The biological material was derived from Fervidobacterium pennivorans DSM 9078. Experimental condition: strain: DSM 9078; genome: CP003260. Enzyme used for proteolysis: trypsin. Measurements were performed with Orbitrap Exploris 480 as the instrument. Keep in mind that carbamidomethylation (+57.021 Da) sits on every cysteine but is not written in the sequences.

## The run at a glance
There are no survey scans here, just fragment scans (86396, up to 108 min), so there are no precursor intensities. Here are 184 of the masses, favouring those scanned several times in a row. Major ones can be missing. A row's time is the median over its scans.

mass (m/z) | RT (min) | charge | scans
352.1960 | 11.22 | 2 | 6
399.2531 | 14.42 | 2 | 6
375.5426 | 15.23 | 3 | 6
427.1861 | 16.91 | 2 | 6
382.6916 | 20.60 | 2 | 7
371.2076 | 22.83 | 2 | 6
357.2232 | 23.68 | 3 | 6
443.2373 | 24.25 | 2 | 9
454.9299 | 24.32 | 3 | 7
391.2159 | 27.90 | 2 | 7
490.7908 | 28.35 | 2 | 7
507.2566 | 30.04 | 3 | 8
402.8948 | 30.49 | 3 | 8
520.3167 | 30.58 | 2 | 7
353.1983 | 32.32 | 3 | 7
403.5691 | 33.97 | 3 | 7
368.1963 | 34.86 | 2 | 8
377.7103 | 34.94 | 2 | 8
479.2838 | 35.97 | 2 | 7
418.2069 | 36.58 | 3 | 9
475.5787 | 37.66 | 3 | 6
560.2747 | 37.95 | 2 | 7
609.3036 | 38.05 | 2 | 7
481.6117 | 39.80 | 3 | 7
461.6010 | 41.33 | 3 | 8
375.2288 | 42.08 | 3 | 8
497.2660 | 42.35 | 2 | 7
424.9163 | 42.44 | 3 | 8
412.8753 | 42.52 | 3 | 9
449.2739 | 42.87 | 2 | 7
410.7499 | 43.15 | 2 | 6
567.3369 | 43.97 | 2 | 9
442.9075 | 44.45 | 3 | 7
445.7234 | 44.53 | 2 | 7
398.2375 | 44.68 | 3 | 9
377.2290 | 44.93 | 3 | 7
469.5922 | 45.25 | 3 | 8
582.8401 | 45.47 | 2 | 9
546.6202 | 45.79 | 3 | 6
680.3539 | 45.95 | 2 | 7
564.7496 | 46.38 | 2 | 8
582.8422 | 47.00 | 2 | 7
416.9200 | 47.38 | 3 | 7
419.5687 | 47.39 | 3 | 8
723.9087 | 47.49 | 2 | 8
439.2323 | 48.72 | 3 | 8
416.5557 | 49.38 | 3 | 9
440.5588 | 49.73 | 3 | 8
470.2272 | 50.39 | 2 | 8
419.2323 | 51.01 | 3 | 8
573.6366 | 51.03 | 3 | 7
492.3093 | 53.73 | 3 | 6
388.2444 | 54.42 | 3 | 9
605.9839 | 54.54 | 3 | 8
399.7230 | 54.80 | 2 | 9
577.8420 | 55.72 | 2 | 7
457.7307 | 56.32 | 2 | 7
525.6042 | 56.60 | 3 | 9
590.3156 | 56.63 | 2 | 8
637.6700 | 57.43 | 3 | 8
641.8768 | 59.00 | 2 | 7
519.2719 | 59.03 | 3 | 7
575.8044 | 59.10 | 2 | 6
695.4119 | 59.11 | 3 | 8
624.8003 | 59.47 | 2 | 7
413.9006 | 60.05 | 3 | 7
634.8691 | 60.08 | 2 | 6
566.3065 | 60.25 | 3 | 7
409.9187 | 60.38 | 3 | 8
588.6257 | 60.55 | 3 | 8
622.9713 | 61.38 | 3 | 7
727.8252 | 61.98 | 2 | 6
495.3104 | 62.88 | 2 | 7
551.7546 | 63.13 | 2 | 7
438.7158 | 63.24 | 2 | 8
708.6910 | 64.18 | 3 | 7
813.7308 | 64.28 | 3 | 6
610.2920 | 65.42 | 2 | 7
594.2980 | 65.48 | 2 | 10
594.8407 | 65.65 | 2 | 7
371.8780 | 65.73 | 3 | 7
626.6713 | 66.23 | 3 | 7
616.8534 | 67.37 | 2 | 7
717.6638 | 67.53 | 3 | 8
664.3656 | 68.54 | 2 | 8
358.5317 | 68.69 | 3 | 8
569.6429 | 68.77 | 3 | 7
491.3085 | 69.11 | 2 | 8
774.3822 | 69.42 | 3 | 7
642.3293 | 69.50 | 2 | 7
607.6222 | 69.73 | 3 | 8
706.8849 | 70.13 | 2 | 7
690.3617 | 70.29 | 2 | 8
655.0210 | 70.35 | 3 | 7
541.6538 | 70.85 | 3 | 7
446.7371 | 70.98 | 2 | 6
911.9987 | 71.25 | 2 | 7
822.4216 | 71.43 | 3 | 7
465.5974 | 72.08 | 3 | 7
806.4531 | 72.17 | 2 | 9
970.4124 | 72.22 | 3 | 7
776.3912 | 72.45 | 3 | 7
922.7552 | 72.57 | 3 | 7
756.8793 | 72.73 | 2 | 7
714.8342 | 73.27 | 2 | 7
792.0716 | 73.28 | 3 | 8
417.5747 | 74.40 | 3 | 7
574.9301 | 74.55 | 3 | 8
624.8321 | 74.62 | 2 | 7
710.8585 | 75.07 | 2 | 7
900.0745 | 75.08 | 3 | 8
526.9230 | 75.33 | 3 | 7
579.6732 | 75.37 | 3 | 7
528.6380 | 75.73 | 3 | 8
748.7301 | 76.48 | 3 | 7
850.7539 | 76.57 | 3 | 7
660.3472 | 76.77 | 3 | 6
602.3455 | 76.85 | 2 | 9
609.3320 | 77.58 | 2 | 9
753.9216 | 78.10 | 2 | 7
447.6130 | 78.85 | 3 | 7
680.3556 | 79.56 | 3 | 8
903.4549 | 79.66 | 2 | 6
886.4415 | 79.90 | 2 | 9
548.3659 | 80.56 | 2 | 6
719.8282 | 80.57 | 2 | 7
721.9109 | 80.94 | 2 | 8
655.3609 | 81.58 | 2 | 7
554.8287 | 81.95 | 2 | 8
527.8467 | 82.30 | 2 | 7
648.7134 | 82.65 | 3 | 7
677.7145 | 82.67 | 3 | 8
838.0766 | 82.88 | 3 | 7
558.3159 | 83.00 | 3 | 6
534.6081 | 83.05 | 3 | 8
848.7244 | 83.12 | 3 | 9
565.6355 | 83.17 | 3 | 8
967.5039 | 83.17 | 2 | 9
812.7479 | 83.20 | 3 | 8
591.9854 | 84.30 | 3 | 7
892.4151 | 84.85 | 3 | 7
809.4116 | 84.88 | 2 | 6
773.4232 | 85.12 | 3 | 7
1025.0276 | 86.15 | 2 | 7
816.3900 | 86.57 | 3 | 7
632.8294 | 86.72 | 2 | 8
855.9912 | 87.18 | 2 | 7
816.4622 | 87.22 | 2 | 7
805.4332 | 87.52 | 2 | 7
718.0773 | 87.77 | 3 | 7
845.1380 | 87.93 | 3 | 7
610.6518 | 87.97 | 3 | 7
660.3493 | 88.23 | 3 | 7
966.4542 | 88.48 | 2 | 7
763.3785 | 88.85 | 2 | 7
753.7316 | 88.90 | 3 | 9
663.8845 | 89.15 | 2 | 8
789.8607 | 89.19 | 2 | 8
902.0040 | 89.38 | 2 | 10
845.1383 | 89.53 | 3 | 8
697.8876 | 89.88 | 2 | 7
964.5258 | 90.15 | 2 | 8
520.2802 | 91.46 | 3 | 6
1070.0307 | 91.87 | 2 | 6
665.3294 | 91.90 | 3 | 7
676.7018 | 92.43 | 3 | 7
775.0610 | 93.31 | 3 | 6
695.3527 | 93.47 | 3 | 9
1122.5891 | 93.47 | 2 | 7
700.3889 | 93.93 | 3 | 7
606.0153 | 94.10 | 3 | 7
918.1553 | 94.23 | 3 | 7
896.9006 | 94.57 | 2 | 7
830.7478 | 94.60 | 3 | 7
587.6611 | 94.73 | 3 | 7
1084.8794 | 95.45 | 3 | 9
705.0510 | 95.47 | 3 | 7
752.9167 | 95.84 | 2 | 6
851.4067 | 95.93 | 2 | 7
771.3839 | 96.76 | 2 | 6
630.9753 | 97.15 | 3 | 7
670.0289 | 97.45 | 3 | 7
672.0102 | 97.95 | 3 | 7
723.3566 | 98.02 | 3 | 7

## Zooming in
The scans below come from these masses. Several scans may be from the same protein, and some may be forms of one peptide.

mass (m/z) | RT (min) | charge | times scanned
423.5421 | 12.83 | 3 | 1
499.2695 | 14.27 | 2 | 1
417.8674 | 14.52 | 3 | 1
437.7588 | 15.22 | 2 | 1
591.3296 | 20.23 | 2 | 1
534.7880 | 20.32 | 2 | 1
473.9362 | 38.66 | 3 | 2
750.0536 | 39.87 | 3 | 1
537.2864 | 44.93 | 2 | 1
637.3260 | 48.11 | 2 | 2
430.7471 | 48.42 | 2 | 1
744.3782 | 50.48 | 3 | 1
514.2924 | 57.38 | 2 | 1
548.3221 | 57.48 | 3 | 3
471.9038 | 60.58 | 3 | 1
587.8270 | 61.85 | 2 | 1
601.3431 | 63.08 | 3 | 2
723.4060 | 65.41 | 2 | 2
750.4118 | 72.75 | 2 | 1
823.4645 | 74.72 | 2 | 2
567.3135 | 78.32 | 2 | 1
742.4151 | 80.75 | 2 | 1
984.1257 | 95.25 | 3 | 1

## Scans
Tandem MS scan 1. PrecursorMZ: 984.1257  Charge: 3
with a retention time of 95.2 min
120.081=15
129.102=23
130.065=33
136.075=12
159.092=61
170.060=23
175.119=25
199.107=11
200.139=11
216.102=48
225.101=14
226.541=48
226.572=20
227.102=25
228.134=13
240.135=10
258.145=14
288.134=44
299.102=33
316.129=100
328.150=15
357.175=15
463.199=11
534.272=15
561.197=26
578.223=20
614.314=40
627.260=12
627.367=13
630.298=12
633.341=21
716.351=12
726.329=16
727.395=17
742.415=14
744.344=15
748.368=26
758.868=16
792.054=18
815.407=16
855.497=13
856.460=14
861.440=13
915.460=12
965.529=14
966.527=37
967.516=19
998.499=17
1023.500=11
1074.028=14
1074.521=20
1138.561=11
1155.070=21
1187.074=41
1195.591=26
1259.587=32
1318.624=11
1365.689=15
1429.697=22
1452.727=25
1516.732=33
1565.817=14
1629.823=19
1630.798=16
Peak annotations: y1 (175.119), y4 (534.272), y5 (633.341), y6 (748.368), y7 (861.440), y8 (998.499), y11 (1259.587), y11(2+) (630.298), y13 (1429.697), y14 (1516.732), y14(2+) (758.868), y15 (1629.823), y15(2+) (815.407), y17(2+) (915.460), y19(2+) (1023.500), y20(2+) (1074.028), y21(2+) (1138.561), y22(2+) (1187.074), b2 (316.129), b3 (463.199), b4 (578.223), y11-CH4SO (1195.591), y13-CH4SO (1365.689), y14-CH4SO (1452.727), y15-CH4SO (1565.817), y22-CH4SO(2+) (1155.070), a2 (288.134), internal PE-CO (199.107), internal PE (227.102), internal GIG (228.134), internal ISG-H2O (240.135), internal ISG (258.145), internal PET (328.150), immonium F (120.081), immonium W (159.092), y20(2+)+i (1074.521)
Best candidate: WEFDPETSETVISGIGGM[Oxidation]HLDVMVER (99%)
Source protein: Elongation factor G (Ferpe_0029, H9U9J8)

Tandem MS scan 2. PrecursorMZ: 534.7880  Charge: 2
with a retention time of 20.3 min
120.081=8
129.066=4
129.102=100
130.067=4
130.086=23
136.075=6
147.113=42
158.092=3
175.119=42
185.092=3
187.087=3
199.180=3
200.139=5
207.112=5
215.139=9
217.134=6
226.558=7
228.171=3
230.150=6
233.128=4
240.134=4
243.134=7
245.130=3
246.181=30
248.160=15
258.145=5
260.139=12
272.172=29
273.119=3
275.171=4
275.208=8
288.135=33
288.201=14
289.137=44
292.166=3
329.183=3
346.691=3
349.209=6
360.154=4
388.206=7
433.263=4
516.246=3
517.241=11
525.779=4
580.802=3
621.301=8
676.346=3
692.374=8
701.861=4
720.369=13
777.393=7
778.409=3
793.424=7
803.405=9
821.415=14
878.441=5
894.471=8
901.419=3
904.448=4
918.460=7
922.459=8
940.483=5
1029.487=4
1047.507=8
Peak annotations: y1 (147.113), y2 (248.160), y3 (349.209), b5 (621.301), b6 (720.369), b7 (821.415), b8 (922.459), y1-H2O (129.102), y1-NH3 (130.086), y2-H2O (230.150), b7-H2O (803.405), b8-H2O (904.448), a2 (207.112), a6 (692.374), a7 (793.424), a8 (894.471), parent-H2O(2+) (525.779), immonium Y (136.075)
Best candidate: AYRETVTTK (98%)
Source protein: Elongation factor G (Ferpe_0029, H9U9J8)

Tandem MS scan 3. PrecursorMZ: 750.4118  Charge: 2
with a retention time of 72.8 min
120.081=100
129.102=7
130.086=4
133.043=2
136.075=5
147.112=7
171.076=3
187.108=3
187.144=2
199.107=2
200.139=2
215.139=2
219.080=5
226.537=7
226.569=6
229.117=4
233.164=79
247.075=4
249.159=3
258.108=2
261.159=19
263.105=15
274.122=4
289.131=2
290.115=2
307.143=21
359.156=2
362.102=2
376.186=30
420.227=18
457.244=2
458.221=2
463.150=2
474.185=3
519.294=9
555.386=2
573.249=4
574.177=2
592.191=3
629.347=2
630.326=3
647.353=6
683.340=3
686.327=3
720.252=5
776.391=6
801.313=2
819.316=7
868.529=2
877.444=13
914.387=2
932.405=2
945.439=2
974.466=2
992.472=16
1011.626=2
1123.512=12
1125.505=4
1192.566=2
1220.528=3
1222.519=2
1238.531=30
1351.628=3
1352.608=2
Peak annotations: none
Best candidate: no confident match

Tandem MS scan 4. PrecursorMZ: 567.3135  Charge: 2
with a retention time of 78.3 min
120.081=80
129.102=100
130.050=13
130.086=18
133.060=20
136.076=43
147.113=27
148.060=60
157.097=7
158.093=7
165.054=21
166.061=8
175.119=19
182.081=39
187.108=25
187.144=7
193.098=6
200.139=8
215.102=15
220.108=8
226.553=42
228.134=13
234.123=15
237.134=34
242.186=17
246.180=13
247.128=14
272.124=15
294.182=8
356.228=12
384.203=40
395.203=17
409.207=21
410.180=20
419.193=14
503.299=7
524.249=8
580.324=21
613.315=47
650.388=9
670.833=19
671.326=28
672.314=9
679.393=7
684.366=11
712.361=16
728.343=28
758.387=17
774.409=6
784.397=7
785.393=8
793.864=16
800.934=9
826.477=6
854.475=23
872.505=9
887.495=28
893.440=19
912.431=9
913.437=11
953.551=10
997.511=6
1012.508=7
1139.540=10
Peak annotations: y1 (148.060), y2 (247.128), b2 (242.186), b3 (356.228), b8 (887.495), y1-H2O (130.050), immonium F (120.081)
Best candidate: LKNIFGVDVE (50%)
Source protein: Elongation factor G (Ferpe_0029, H9U9J8), if the peptide is right

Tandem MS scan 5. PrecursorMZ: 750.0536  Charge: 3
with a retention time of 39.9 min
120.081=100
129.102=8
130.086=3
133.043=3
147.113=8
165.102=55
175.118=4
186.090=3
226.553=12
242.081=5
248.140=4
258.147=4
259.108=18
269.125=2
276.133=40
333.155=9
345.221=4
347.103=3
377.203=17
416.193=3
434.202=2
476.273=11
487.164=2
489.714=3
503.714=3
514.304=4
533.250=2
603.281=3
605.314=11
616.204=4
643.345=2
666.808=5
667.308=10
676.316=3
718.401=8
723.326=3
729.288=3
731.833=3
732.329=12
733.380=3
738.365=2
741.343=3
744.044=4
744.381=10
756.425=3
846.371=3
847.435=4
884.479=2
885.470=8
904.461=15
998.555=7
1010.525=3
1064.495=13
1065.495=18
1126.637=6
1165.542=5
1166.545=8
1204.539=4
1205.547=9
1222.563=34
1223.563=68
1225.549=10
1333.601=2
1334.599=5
Peak annotations: y1 (175.118), y4 (514.304), y5 (643.345), y6 (756.425), y7 (885.470), y8 (998.555), y9 (1126.637), y15(2+) (884.479), y14-NH3(2+) (847.435), b3-H2O (269.125), b10-NH3(2+) (503.714), b14-NH3(2+) (738.365), parent-H2O(3+) (744.044), parent-NH3(3+) (744.381)
Best candidate: QTGGHGQYGHVKIEIEPLER (90%)
Source protein: Elongation factor G (Ferpe_0029, H9U9J8)
Looks chimeric with: FQGTCGEIEVTEK [z=2] - y1 (147.113), b2 (276.133), b3 (333.155), y3 (377.203), b4 (434.202), y4 (476.273), y5 (605.314), y6 (718.401), y8 (904.461), y9 (1064.495), y10 (1165.542), y11 (1222.563)

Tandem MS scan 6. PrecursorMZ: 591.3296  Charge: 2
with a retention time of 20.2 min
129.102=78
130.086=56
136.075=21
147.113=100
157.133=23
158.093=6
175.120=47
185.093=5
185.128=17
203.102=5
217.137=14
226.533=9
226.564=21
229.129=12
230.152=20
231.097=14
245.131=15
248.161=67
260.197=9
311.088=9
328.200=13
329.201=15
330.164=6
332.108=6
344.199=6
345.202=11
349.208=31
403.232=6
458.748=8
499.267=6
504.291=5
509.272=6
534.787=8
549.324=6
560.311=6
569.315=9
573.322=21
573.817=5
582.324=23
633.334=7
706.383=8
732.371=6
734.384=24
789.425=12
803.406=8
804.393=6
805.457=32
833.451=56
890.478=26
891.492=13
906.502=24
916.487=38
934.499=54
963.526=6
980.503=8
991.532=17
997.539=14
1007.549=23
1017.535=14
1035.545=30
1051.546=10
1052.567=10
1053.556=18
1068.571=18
Compared with scan 2, this peptide measures about 113.08 Da heavier. Recurring here: scan 2's y1, y2 and y3. Shifted by that mass: scan 2's b5 to 734.384 (b6 here), b6 to 833.451 (b7 here), b7 to 934.499 (b8 here), b8 to 1035.545 (b9 here).
Peak annotations: y1 (147.113), y2 (248.161), y3 (349.208), y5 (549.324), y8 (997.539), y8(2+) (499.267), y9 (1068.571), y9(2+) (534.787), b2 (185.128), b4 (504.291), b5 (633.334), b6 (734.384), b7 (833.451), b8 (934.499), b9 (1035.545), y1-H2O (129.102), y1-NH3 (130.086), y2-H2O (230.152), y8-NH3 (980.503), y9-NH3 (1051.546), b8-H2O (916.487), b8-H2O(2+) (458.748), b9-H2O (1017.535), b9-H2O(2+) (509.272), a2 (157.133), a6 (706.383), a7 (805.457), a8 (906.502), a9 (1007.549), parent-H2O(2+) (582.324), internal TT-H2O (185.093), internal TT (203.102), internal ET (231.097), internal ETV (330.164), immonium Y (136.075)
Best candidate: IAYRETVTTK (99%)
Source protein: Elongation factor G (Ferpe_0029, H9U9J8)

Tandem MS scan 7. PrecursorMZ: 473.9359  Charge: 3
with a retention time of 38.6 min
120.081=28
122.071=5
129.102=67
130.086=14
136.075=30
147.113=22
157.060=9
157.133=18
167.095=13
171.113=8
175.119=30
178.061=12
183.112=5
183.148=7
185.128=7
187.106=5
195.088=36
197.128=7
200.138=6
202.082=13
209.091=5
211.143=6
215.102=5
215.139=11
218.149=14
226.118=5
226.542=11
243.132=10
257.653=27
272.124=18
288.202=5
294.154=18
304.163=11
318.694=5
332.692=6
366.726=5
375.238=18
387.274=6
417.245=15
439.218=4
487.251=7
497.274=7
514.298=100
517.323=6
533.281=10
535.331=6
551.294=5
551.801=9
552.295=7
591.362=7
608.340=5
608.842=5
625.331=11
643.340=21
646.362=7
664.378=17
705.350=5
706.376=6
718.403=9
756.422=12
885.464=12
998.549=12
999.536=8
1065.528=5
Against scan 5, this peptide measures about 828.35 Da lighter. Recurring here: scan 5's y1, y4, y5, y6, y7 and y8.
Peak annotations: y1 (175.119), y2 (304.163), y3 (417.245), y4 (514.298), y4(2+) (257.653), y5 (643.340), y6 (756.422), y7 (885.464), y8 (998.549), b2 (195.088), b3 (294.154), b5 (535.331), b6 (664.378), b6(2+) (332.692), y4-NH3 (497.274), y5-H2O (625.331), b5-H2O (517.323), b6-H2O (646.362), a2 (167.095), internal PL-CO (183.148), internal PL (211.143), internal IE-CO (215.139), internal IE (243.132)
Best candidate: GHVKIEIEPLER (99%)
Source protein: Elongation factor G (Ferpe_0029, H9U9J8)

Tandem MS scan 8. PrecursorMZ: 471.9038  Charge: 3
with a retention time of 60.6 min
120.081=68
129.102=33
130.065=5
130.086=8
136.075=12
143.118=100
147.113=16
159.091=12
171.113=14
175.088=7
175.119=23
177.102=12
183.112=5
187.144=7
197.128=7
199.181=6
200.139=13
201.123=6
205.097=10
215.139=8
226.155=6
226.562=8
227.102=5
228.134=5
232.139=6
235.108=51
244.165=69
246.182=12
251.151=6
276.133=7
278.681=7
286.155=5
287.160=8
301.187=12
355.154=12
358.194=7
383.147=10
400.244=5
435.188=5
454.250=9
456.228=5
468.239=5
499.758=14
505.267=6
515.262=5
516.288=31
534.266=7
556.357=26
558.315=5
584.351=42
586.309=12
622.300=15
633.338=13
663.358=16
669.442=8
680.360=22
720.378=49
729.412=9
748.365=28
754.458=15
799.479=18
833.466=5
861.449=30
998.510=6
Compared with scan 1, the neutral mass is about 1536.67 Da lighter. Recurring here: that scan's y1, y4, y5, y6, y7 and y8.
Peak annotations: y1 (175.119), y4 (534.266), y5 (633.338), y6 (748.365), y7 (861.449), y8 (998.510), y8(2+) (499.758), y11(2+) (622.300), b2 (171.113), b3 (228.134), y2-H2O (286.155), a2 (143.118), a3 (200.139), internal GGMH (383.147)
Best candidate: GIGGMHLDVMVER (99%)
Source protein: Elongation factor G (Ferpe_0029, H9U9J8)

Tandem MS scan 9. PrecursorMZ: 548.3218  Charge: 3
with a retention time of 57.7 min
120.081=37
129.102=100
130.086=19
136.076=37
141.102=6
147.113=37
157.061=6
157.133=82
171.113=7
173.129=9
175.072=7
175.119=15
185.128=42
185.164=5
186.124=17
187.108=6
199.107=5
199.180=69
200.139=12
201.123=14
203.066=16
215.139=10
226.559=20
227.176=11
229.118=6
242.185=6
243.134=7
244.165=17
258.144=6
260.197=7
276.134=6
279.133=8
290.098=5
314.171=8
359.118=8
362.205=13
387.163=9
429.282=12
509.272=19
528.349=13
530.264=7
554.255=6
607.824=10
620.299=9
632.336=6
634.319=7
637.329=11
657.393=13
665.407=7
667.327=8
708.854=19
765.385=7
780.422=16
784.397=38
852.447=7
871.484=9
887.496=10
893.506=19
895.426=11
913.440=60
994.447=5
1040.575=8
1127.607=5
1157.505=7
Peak annotations: y1 (147.113), y2 (244.165), y4 (429.282), y5 (528.349), y6 (657.393), y8 (871.484), b2 (242.185), b8 (887.496), y1-H2O (129.102), y1-NH3 (130.086), immonium F (120.081)
Best candidate: LKNIFGVDVEVGKPK (99%)
Source protein: Elongation factor G (Ferpe_0029, H9U9J8)
Looks chimeric with: ALEFQFSQK [z=2] - b2 (185.128), b3 (314.171), y3 (362.205), y4 (509.272), y5 (637.329), y6 (784.397), y7 (913.440)

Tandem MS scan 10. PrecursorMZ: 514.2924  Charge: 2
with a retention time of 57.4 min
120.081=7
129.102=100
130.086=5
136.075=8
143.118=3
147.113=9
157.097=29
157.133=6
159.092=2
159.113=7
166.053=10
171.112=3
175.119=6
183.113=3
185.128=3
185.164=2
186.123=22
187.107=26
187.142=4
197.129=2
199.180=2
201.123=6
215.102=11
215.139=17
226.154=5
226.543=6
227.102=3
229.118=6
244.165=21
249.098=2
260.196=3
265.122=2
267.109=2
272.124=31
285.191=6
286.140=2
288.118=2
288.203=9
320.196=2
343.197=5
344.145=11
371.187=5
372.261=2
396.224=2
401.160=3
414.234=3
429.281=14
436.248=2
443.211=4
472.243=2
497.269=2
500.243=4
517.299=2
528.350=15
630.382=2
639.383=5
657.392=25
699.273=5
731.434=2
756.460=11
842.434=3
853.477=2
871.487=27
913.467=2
Compared with scan 9, the neutral mass is about 615.37 Da lighter. Shared peaks include scan 9's y1, y2, y4, y5, y6 and y8. Moved by the same mass: scan 9's b8 to 272.124 (b3 here).
Peak annotations: y1 (147.113), y2 (244.165), y3 (372.261), y4 (429.281), y5 (528.350), y6 (657.392), y7 (756.460), y8 (871.487), y8(2+) (436.248), b2 (157.097), b3 (272.124), y1-NH3 (130.086), y2-H2O (226.154), y6-H2O (639.383), y6-H2O(2+) (320.196), y8-H2O (853.477), a2 (129.102), internal GK (186.123), internal VD-CO (187.107), internal VE-CO (201.123), internal VD (215.102), internal VE (229.118), internal VGK (285.191), internal EVG (286.140), internal DVE (344.145), internal EVGK (414.234), internal VDVE (443.211)
Best candidate: GVDVEVGKPK (99%)
Source protein: Elongation factor G (Ferpe_0029, H9U9J8)

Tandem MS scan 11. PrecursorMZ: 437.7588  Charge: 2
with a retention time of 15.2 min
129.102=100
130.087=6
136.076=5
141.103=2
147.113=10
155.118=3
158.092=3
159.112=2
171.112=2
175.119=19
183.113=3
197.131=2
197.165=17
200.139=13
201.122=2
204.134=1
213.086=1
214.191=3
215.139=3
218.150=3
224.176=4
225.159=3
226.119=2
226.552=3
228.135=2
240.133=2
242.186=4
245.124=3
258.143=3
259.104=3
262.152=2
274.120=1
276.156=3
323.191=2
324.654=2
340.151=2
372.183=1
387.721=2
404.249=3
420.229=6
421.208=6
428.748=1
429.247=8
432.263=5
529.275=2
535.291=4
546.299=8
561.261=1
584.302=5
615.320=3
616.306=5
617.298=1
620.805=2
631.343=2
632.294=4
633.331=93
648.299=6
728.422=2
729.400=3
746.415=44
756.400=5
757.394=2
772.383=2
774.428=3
Peak annotations: y1 (175.119), y2 (262.152), y5 (546.299), y6 (633.331), y7 (746.415), b2 (242.186), y1-NH3 (158.092), y2-NH3 (245.124), y5-NH3 (529.275), y6-H2O (615.320), y6-NH3 (616.306), b2-H2O (224.176), b2-NH3 (225.159), a2 (214.191), parent-NH3(2+) (429.247), internal GL (171.112), internal IS-H2O (183.113), internal IS (201.122), internal GLS-H2O (240.133), internal GLS (258.143), internal SNG (259.104)
Best candidate: KISNGLSR (99%)
Source protein: Elongation factor G (Ferpe_0029, H9U9J8)

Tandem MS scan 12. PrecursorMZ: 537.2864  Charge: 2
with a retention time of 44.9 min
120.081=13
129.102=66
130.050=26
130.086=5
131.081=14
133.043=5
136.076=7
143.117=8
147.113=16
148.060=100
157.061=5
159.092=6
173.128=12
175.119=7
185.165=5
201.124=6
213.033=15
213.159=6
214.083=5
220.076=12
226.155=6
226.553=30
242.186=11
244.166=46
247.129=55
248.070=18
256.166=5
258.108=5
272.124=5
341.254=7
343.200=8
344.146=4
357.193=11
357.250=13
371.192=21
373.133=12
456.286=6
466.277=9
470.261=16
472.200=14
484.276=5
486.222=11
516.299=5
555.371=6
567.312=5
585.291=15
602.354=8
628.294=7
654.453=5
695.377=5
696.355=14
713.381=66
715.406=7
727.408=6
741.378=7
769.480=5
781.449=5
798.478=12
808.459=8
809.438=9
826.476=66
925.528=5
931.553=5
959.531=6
Peak annotations: y1 (147.113), y2 (244.166), y3 (357.250), y6 (654.453), y7 (769.480), b2 (248.070), y1-H2O (129.102), y1-NH3 (130.086), y2-H2O (226.155), a2 (220.076), immonium C(cam) (133.043)
Best candidate: SCGDVVVLPK (90%)
Source protein: Elongation factor G (Ferpe_0029, H9U9J8)

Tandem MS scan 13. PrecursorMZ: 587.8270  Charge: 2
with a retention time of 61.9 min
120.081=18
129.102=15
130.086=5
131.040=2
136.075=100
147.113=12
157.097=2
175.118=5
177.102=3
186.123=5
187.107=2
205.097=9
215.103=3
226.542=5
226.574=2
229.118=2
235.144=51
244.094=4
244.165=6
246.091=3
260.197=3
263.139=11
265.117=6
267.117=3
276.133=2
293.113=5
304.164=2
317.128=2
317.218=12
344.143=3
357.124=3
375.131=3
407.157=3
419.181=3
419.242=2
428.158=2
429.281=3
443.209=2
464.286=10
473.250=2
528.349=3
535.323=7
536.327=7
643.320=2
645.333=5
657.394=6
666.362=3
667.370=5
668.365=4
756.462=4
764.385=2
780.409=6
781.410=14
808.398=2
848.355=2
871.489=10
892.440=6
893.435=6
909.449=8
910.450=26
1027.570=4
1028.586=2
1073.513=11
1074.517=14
Against scan 10, the neutral mass is about 147.07 Da heavier. Shared peaks include that scan's y1, y2, y4, y5, y6, y7 and y8. Moved by the same mass: that scan's b2 to 304.164 (b3 here).
Peak annotations: y1 (147.113), y2 (244.165), y4 (429.281), y5 (528.349), y6 (657.394), y7 (756.462), y8 (871.489), y10 (1027.570), b2 (205.097), b3 (304.164), y1-H2O (129.102), y1-NH3 (130.086), a2 (177.102), immonium F (120.081)
Best candidate: FGVDVEVGKPK (99%)
Source protein: Elongation factor G (Ferpe_0029, H9U9J8)

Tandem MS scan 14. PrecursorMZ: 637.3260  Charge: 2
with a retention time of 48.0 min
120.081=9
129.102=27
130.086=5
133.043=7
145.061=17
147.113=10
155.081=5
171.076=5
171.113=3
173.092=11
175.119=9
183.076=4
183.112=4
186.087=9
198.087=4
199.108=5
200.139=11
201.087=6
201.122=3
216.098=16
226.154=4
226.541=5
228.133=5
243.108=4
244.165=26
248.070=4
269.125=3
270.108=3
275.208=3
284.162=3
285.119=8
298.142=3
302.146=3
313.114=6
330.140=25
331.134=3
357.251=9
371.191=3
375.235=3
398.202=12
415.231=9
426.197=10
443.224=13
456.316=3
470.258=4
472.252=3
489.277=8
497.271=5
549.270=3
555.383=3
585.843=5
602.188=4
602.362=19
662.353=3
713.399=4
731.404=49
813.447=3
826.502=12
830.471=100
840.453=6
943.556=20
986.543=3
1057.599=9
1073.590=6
Against scan 12, the neutral mass is about 200.08 Da heavier. Recurring here: that scan's y1, y2 and y3.
Peak annotations: y1 (147.113), y2 (244.165), y3 (357.251), y4 (456.316), y5 (555.383), y8 (826.502), y9 (986.543), b2 (201.087), y1-H2O (129.102), y1-NH3 (130.086), y2-H2O (226.154), b2-H2O (183.076), b3-H2O (270.108), b6-H2O (602.188), a2 (173.092), immonium C(cam) (133.043)
Best candidate: EASCGDVVVLPK (99%)
Source protein: Elongation factor G (Ferpe_0029, H9U9J8)

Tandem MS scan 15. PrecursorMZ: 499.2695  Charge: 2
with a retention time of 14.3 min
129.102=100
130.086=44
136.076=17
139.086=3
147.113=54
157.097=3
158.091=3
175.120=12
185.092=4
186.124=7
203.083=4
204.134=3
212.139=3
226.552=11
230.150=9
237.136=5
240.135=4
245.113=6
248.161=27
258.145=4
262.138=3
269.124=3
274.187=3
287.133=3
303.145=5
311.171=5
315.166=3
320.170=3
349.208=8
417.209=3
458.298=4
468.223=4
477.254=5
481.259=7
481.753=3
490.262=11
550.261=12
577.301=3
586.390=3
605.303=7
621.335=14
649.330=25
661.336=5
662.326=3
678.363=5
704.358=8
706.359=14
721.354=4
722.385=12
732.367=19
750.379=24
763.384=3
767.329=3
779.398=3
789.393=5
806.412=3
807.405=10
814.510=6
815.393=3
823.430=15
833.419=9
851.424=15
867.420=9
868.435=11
Relative to scan 2, the neutral mass is about 71.04 Da lighter. Recurring here: scan 2's y1, y2 and y3. Shifted by that mass: that scan's b5 to 550.261 (b4 here), b6 to 649.330 (b5 here), b7 to 750.379 (b6 here), b8 to 851.424 (b7 here).
Peak annotations: y1 (147.113), y2 (248.161), y3 (349.208), y6 (678.363), b2 (320.170), b4 (550.261), b5 (649.330), b6 (750.379), b7 (851.424), y1-H2O (129.102), y1-NH3 (130.086), y2-H2O (230.150), y6-NH3 (661.336), b2-NH3 (303.145), b6-H2O (732.367), b7-H2O (833.419), b7-H2O(2+) (417.209), a5 (621.335), a6 (722.385), a7 (823.430), parent-H2O(2+) (490.262), immonium Y (136.076)
Best candidate: YRETVTTK (98%)
Source protein: Elongation factor G (Ferpe_0029, H9U9J8)

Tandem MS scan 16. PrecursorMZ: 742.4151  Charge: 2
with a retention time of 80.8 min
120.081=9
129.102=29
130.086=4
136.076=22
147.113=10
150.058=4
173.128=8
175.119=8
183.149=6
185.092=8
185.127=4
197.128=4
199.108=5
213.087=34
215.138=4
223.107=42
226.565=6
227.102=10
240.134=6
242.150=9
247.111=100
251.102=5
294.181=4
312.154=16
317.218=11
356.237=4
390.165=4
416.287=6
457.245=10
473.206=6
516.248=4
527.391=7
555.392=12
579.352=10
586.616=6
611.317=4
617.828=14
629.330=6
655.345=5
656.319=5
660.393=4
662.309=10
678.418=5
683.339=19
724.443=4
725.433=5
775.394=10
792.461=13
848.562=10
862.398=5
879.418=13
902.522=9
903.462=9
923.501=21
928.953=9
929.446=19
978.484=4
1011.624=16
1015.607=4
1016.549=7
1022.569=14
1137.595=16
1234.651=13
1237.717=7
Peak annotations: y1 (150.058), y2 (247.111), y4 (473.206), y8 (929.446), b5 (555.392), b8 (848.562), b9 (1011.624), b11 (1237.717), a5 (527.391), internal VPP (294.181), internal YPE (390.165), internal PPVY (457.245), internal PPVYPE (683.339), immonium Y (136.076)
Best candidate: KLTIVPPVYPEPM (70%)
Source protein: Elongation factor G (Ferpe_0029, H9U9J8), if the peptide is right

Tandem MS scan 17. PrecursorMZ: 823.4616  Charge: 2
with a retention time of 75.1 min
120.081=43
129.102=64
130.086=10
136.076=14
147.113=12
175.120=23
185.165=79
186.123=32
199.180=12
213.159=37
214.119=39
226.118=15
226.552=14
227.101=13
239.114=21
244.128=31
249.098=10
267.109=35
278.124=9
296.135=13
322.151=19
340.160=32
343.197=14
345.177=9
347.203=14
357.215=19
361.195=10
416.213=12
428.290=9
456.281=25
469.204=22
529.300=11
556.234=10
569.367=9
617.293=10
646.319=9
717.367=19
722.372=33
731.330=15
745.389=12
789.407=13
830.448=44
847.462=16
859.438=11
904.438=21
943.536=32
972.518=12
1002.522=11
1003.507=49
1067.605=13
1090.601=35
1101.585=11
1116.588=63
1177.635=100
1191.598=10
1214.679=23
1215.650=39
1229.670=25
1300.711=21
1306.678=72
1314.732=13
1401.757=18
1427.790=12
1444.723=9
Peak annotations: b2 (213.159), b4 (357.215), b5 (456.281), b6 (569.367), b11 (1067.605), b12 (1214.679), b14 (1427.790), a2 (185.165), a5 (428.290), immonium F (120.081)
Best candidate: VISGVLKPGDTFVNVT (70%)
Source protein: Elongation factor G (Ferpe_0029, H9U9J8), if the peptide is right

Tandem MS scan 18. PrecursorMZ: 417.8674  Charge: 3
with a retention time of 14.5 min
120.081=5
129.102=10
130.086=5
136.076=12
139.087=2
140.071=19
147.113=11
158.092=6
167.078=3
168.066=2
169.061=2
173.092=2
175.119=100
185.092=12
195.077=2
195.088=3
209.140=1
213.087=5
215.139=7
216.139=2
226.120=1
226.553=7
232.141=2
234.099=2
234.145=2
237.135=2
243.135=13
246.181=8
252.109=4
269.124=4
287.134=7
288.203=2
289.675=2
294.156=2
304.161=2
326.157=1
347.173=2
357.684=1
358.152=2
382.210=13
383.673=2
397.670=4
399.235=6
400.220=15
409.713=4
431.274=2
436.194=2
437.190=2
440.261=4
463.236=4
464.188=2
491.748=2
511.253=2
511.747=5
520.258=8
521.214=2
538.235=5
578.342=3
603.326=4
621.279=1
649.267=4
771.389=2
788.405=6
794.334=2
Peak annotations: y1 (147.113), y2 (246.181), y4 (440.261), y5 (603.326), y7 (788.405), y8(2+) (463.236), y9(2+) (491.748), y10(2+) (520.258), y10(3+) (347.173), b2 (213.087), b5 (464.188), b6 (521.214), b7 (649.267), y1-H2O (129.102), y1-NH3 (130.086), y6-NH3(2+) (357.684), y10-NH3(2+) (511.747), b2-H2O (195.077), a2 (185.092), a5 (436.194), a7 (621.279), internal GGH (252.109), internal GHV (294.156), internal YGH (358.152), immonium Y (136.076)
Best candidate: [Gln->pyro-Glu]-QTGGHGQYGHVK (99%)
Source protein: Elongation factor G (Ferpe_0029, H9U9J8)

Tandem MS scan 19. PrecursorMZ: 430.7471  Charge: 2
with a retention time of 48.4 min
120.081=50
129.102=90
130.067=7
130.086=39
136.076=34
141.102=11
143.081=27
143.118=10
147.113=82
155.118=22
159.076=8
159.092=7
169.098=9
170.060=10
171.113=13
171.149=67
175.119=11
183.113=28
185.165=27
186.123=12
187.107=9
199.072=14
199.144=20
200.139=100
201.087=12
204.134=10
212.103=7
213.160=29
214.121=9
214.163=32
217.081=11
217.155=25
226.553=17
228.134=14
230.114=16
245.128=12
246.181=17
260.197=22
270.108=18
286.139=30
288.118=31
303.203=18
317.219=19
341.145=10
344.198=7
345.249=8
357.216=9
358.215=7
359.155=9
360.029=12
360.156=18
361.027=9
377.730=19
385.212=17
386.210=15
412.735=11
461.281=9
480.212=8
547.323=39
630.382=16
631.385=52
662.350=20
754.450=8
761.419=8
Peak annotations: y1 (147.113), y2 (204.134), y3 (303.203), y5 (547.323), y6 (662.350), y7 (761.419), b2 (199.144), y1-H2O (129.102), y1-NH3 (130.086), y2-H2O (186.123), y2-NH3 (187.107), a2 (171.149), internal PFV (344.198), internal DPF (360.156), immonium F (120.081)
Best candidate: VVDPFVGK (99%)
Source protein: Elongation factor G (Ferpe_0029, H9U9J8)

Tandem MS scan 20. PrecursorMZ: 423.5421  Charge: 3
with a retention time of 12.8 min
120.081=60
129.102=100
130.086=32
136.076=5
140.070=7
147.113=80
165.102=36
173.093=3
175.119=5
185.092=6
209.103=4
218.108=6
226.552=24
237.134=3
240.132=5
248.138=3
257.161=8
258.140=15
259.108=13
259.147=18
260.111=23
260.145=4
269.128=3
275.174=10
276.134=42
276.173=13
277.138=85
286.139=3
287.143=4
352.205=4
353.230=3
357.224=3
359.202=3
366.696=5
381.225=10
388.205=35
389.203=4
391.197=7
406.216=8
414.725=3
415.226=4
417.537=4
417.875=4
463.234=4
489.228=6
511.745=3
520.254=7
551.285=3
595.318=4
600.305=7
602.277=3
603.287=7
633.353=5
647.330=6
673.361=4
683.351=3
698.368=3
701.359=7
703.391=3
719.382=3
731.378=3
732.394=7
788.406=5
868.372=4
Against scan 18, this peptide measures about 17.02 Da heavier. Recurring here: scan 18's y1, y7, y8(2+) and y10(2+).
Peak annotations: y1 (147.113), y6 (731.378), y7 (788.406), y8(2+) (463.234), y10(2+) (520.254), y1-H2O (129.102), y1-NH3 (130.086), y10-NH3(2+) (511.745), b3-H2O (269.128), b9-H2O (868.372), parent-H2O(3+) (417.537), immonium Y (136.076), parent-H2O(3+)+i (417.875)
Best candidate: QTGGHGQYGHVK (90%)
Source protein: Elongation factor G (Ferpe_0029, H9U9J8)

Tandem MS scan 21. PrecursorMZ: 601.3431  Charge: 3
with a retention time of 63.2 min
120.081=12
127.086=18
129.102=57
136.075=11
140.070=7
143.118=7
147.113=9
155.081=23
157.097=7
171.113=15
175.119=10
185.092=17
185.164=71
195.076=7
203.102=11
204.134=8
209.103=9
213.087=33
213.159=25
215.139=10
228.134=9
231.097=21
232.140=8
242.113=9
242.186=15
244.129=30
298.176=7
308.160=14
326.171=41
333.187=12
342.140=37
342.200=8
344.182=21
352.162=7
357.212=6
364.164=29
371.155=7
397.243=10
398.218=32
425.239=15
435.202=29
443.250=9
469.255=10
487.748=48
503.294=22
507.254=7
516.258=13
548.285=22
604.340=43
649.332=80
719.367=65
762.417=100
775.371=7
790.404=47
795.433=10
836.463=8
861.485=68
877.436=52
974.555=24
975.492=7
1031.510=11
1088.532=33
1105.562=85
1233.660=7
Peak annotations: y1 (175.119), y7 (836.463), y10 (1105.562), y11 (1233.660), y15(2+) (795.433), b2 (213.159), b4 (357.212), y10-NH3 (1088.532), a2 (185.164), immonium F (120.081)
Best candidate: VISGVLKPGDTFVNVTR (90%)
Source protein: Elongation factor G (Ferpe_0029, H9U9J8)

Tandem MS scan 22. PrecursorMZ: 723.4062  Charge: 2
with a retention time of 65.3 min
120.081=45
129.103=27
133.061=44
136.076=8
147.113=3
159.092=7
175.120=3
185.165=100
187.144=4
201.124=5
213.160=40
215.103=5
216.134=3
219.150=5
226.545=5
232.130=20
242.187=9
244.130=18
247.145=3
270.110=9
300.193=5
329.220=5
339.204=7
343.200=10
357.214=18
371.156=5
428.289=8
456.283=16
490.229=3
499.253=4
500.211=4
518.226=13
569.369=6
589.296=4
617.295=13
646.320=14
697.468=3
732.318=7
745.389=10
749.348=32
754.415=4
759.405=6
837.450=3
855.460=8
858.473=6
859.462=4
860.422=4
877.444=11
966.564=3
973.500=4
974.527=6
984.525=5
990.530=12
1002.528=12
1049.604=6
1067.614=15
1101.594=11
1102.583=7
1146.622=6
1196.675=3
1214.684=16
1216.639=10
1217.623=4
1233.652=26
Against scan 21, this peptide measures about 356.21 Da lighter. The peaks in common include scan 21's b2 and b4. Shifted by that mass: scan 21's y10 to 749.348 (y7 here), y11 to 877.444 (y8 here).
Peak annotations: y1 (133.061), y2 (232.130), y7 (749.348), y8 (877.444), y9 (990.530), y11 (1146.622), y12 (1233.652), b2 (213.160), b3 (300.193), b4 (357.214), b5 (456.283), b6 (569.369), b7 (697.468), b10 (966.564), b11 (1067.614), b12 (1214.684), y2-NH3 (215.103), y7-NH3 (732.318), y8-NH3 (860.422), y9-NH3 (973.500), b4-H2O (339.204), b11-H2O (1049.604), b12-H2O (1196.675), a2 (185.165), a4 (329.220), a5 (428.289), internal IS (201.124), internal FV-CO (219.150), internal LK (242.187), internal SGV (244.130), internal FV (247.145), internal PGD (270.110), internal PGDT (371.156), internal PGDTF (518.226), internal PGDTFV (617.295), immonium F (120.081)
Best candidate: VISGVLKPGDTFVN (99%)
Source protein: Elongation factor G (Ferpe_0029, H9U9J8)

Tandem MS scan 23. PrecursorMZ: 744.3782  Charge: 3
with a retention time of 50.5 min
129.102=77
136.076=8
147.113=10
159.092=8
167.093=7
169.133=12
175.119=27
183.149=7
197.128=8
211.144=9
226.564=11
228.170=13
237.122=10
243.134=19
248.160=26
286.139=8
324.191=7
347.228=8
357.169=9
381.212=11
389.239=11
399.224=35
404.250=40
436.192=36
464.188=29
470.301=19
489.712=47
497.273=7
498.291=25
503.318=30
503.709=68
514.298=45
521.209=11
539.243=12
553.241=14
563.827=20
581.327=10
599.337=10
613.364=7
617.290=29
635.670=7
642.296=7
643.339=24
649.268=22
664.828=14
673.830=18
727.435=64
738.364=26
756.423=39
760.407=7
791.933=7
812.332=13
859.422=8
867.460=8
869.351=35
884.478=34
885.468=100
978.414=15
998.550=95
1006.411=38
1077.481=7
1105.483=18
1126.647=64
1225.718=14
Against scan 5, this peptide measures about 17.03 Da lighter. Recurring here: that scan's y1, y4, y5, y6, y7, y8, y9 and y15(2+).
Peak annotations: y1 (175.119), y4 (514.298), y5 (643.339), y6 (756.423), y7 (885.468), y8 (998.550), y9 (1126.647), y9(2+) (563.827), y10 (1225.718), y10(2+) (613.364), y13(2+) (791.933), y15(2+) (884.478), b5 (464.188), b6 (521.209), b7 (649.268), b8 (812.332), b9 (869.351), b10 (1006.411), b10(2+) (503.709), b11 (1105.483), b11(2+) (553.241), b12(2+) (617.290), b13(2+) (673.830), b14(2+) (738.364), b16(2+) (859.422), y4-NH3 (497.273), y7-H2O (867.460), b13-H2O(2+) (664.828), a5 (436.192), a10 (978.414), a11 (1077.481), internal PL-CO (183.149), internal PL (211.144), internal VK (228.170), internal IE (243.134), internal VKIE (470.301), immonium Y (136.076)
Best candidate: [Gln->pyro-Glu]-QTGGHGQYGHVKIEIEPLER (99%)
Source protein: Elongation factor G (Ferpe_0029, H9U9J8)

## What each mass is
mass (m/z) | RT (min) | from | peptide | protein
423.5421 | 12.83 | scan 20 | QTGGHGQYGHVK | Elongation factor G (H9U9J8)
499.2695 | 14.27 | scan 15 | YRETVTTK | Elongation factor G (H9U9J8)
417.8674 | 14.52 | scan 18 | [Gln->pyro-Glu]-QTGGHGQYGHVK | Elongation factor G (H9U9J8)
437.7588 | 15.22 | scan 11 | KISNGLSR | Elongation factor G (H9U9J8)
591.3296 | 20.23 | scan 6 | IAYRETVTTK | Elongation factor G (H9U9J8)
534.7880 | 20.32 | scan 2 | AYRETVTTK | Elongation factor G (H9U9J8)
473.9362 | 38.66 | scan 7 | GHVKIEIEPLER | Elongation factor G (H9U9J8)
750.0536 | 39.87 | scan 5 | QTGGHGQYGHVKIEIEPLER | Elongation factor G (H9U9J8)
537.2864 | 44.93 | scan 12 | SCGDVVVLPK | Elongation factor G (H9U9J8)
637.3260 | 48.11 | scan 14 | EASCGDVVVLPK | Elongation factor G (H9U9J8)
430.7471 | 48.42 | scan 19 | VVDPFVGK | Elongation factor G (H9U9J8)
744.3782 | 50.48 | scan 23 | [Gln->pyro-Glu]-QTGGHGQYGHVKIEIEPLER | Elongation factor G (H9U9J8)
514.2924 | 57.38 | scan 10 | GVDVEVGKPK | Elongation factor G (H9U9J8)
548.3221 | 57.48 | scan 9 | LKNIFGVDVEVGKPK | Elongation factor G (H9U9J8)
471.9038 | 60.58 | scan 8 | GIGGMHLDVMVER | Elongation factor G (H9U9J8)
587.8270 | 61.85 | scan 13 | FGVDVEVGKPK | Elongation factor G (H9U9J8)
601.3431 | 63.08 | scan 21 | VISGVLKPGDTFVNVTR | Elongation factor G (H9U9J8)
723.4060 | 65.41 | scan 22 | VISGVLKPGDTFVN | Elongation factor G (H9U9J8)
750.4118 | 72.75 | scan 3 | no label | -
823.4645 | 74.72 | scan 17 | VISGVLKPGDTFVNVT (uncertain) | Elongation factor G (H9U9J8), if the peptide is right
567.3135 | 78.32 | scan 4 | LKNIFGVDVE (only a guess) | Elongation factor G (H9U9J8), if the peptide is right
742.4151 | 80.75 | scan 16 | KLTIVPPVYPEPM (uncertain) | Elongation factor G (H9U9J8), if the peptide is right
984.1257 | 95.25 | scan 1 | WEFDPETSETVISGIGGM[Oxidation]HLDVMVER | Elongation factor G (H9U9J8)

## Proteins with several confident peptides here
- Scans 1, 2, 5, 6, 7, 8, 9, 10, 11, 12, 13, 14, 15, 18, 19, 20, 21, 22 and 23: 17 peptides of Elongation factor G (Ferpe_0029, H9U9J8). These scans cover residues 301-308, 314-330, 352-363, 406-413, 423-473 and 483-502 of its 685 residues. Scans 4, 16 and 17 may belong here too.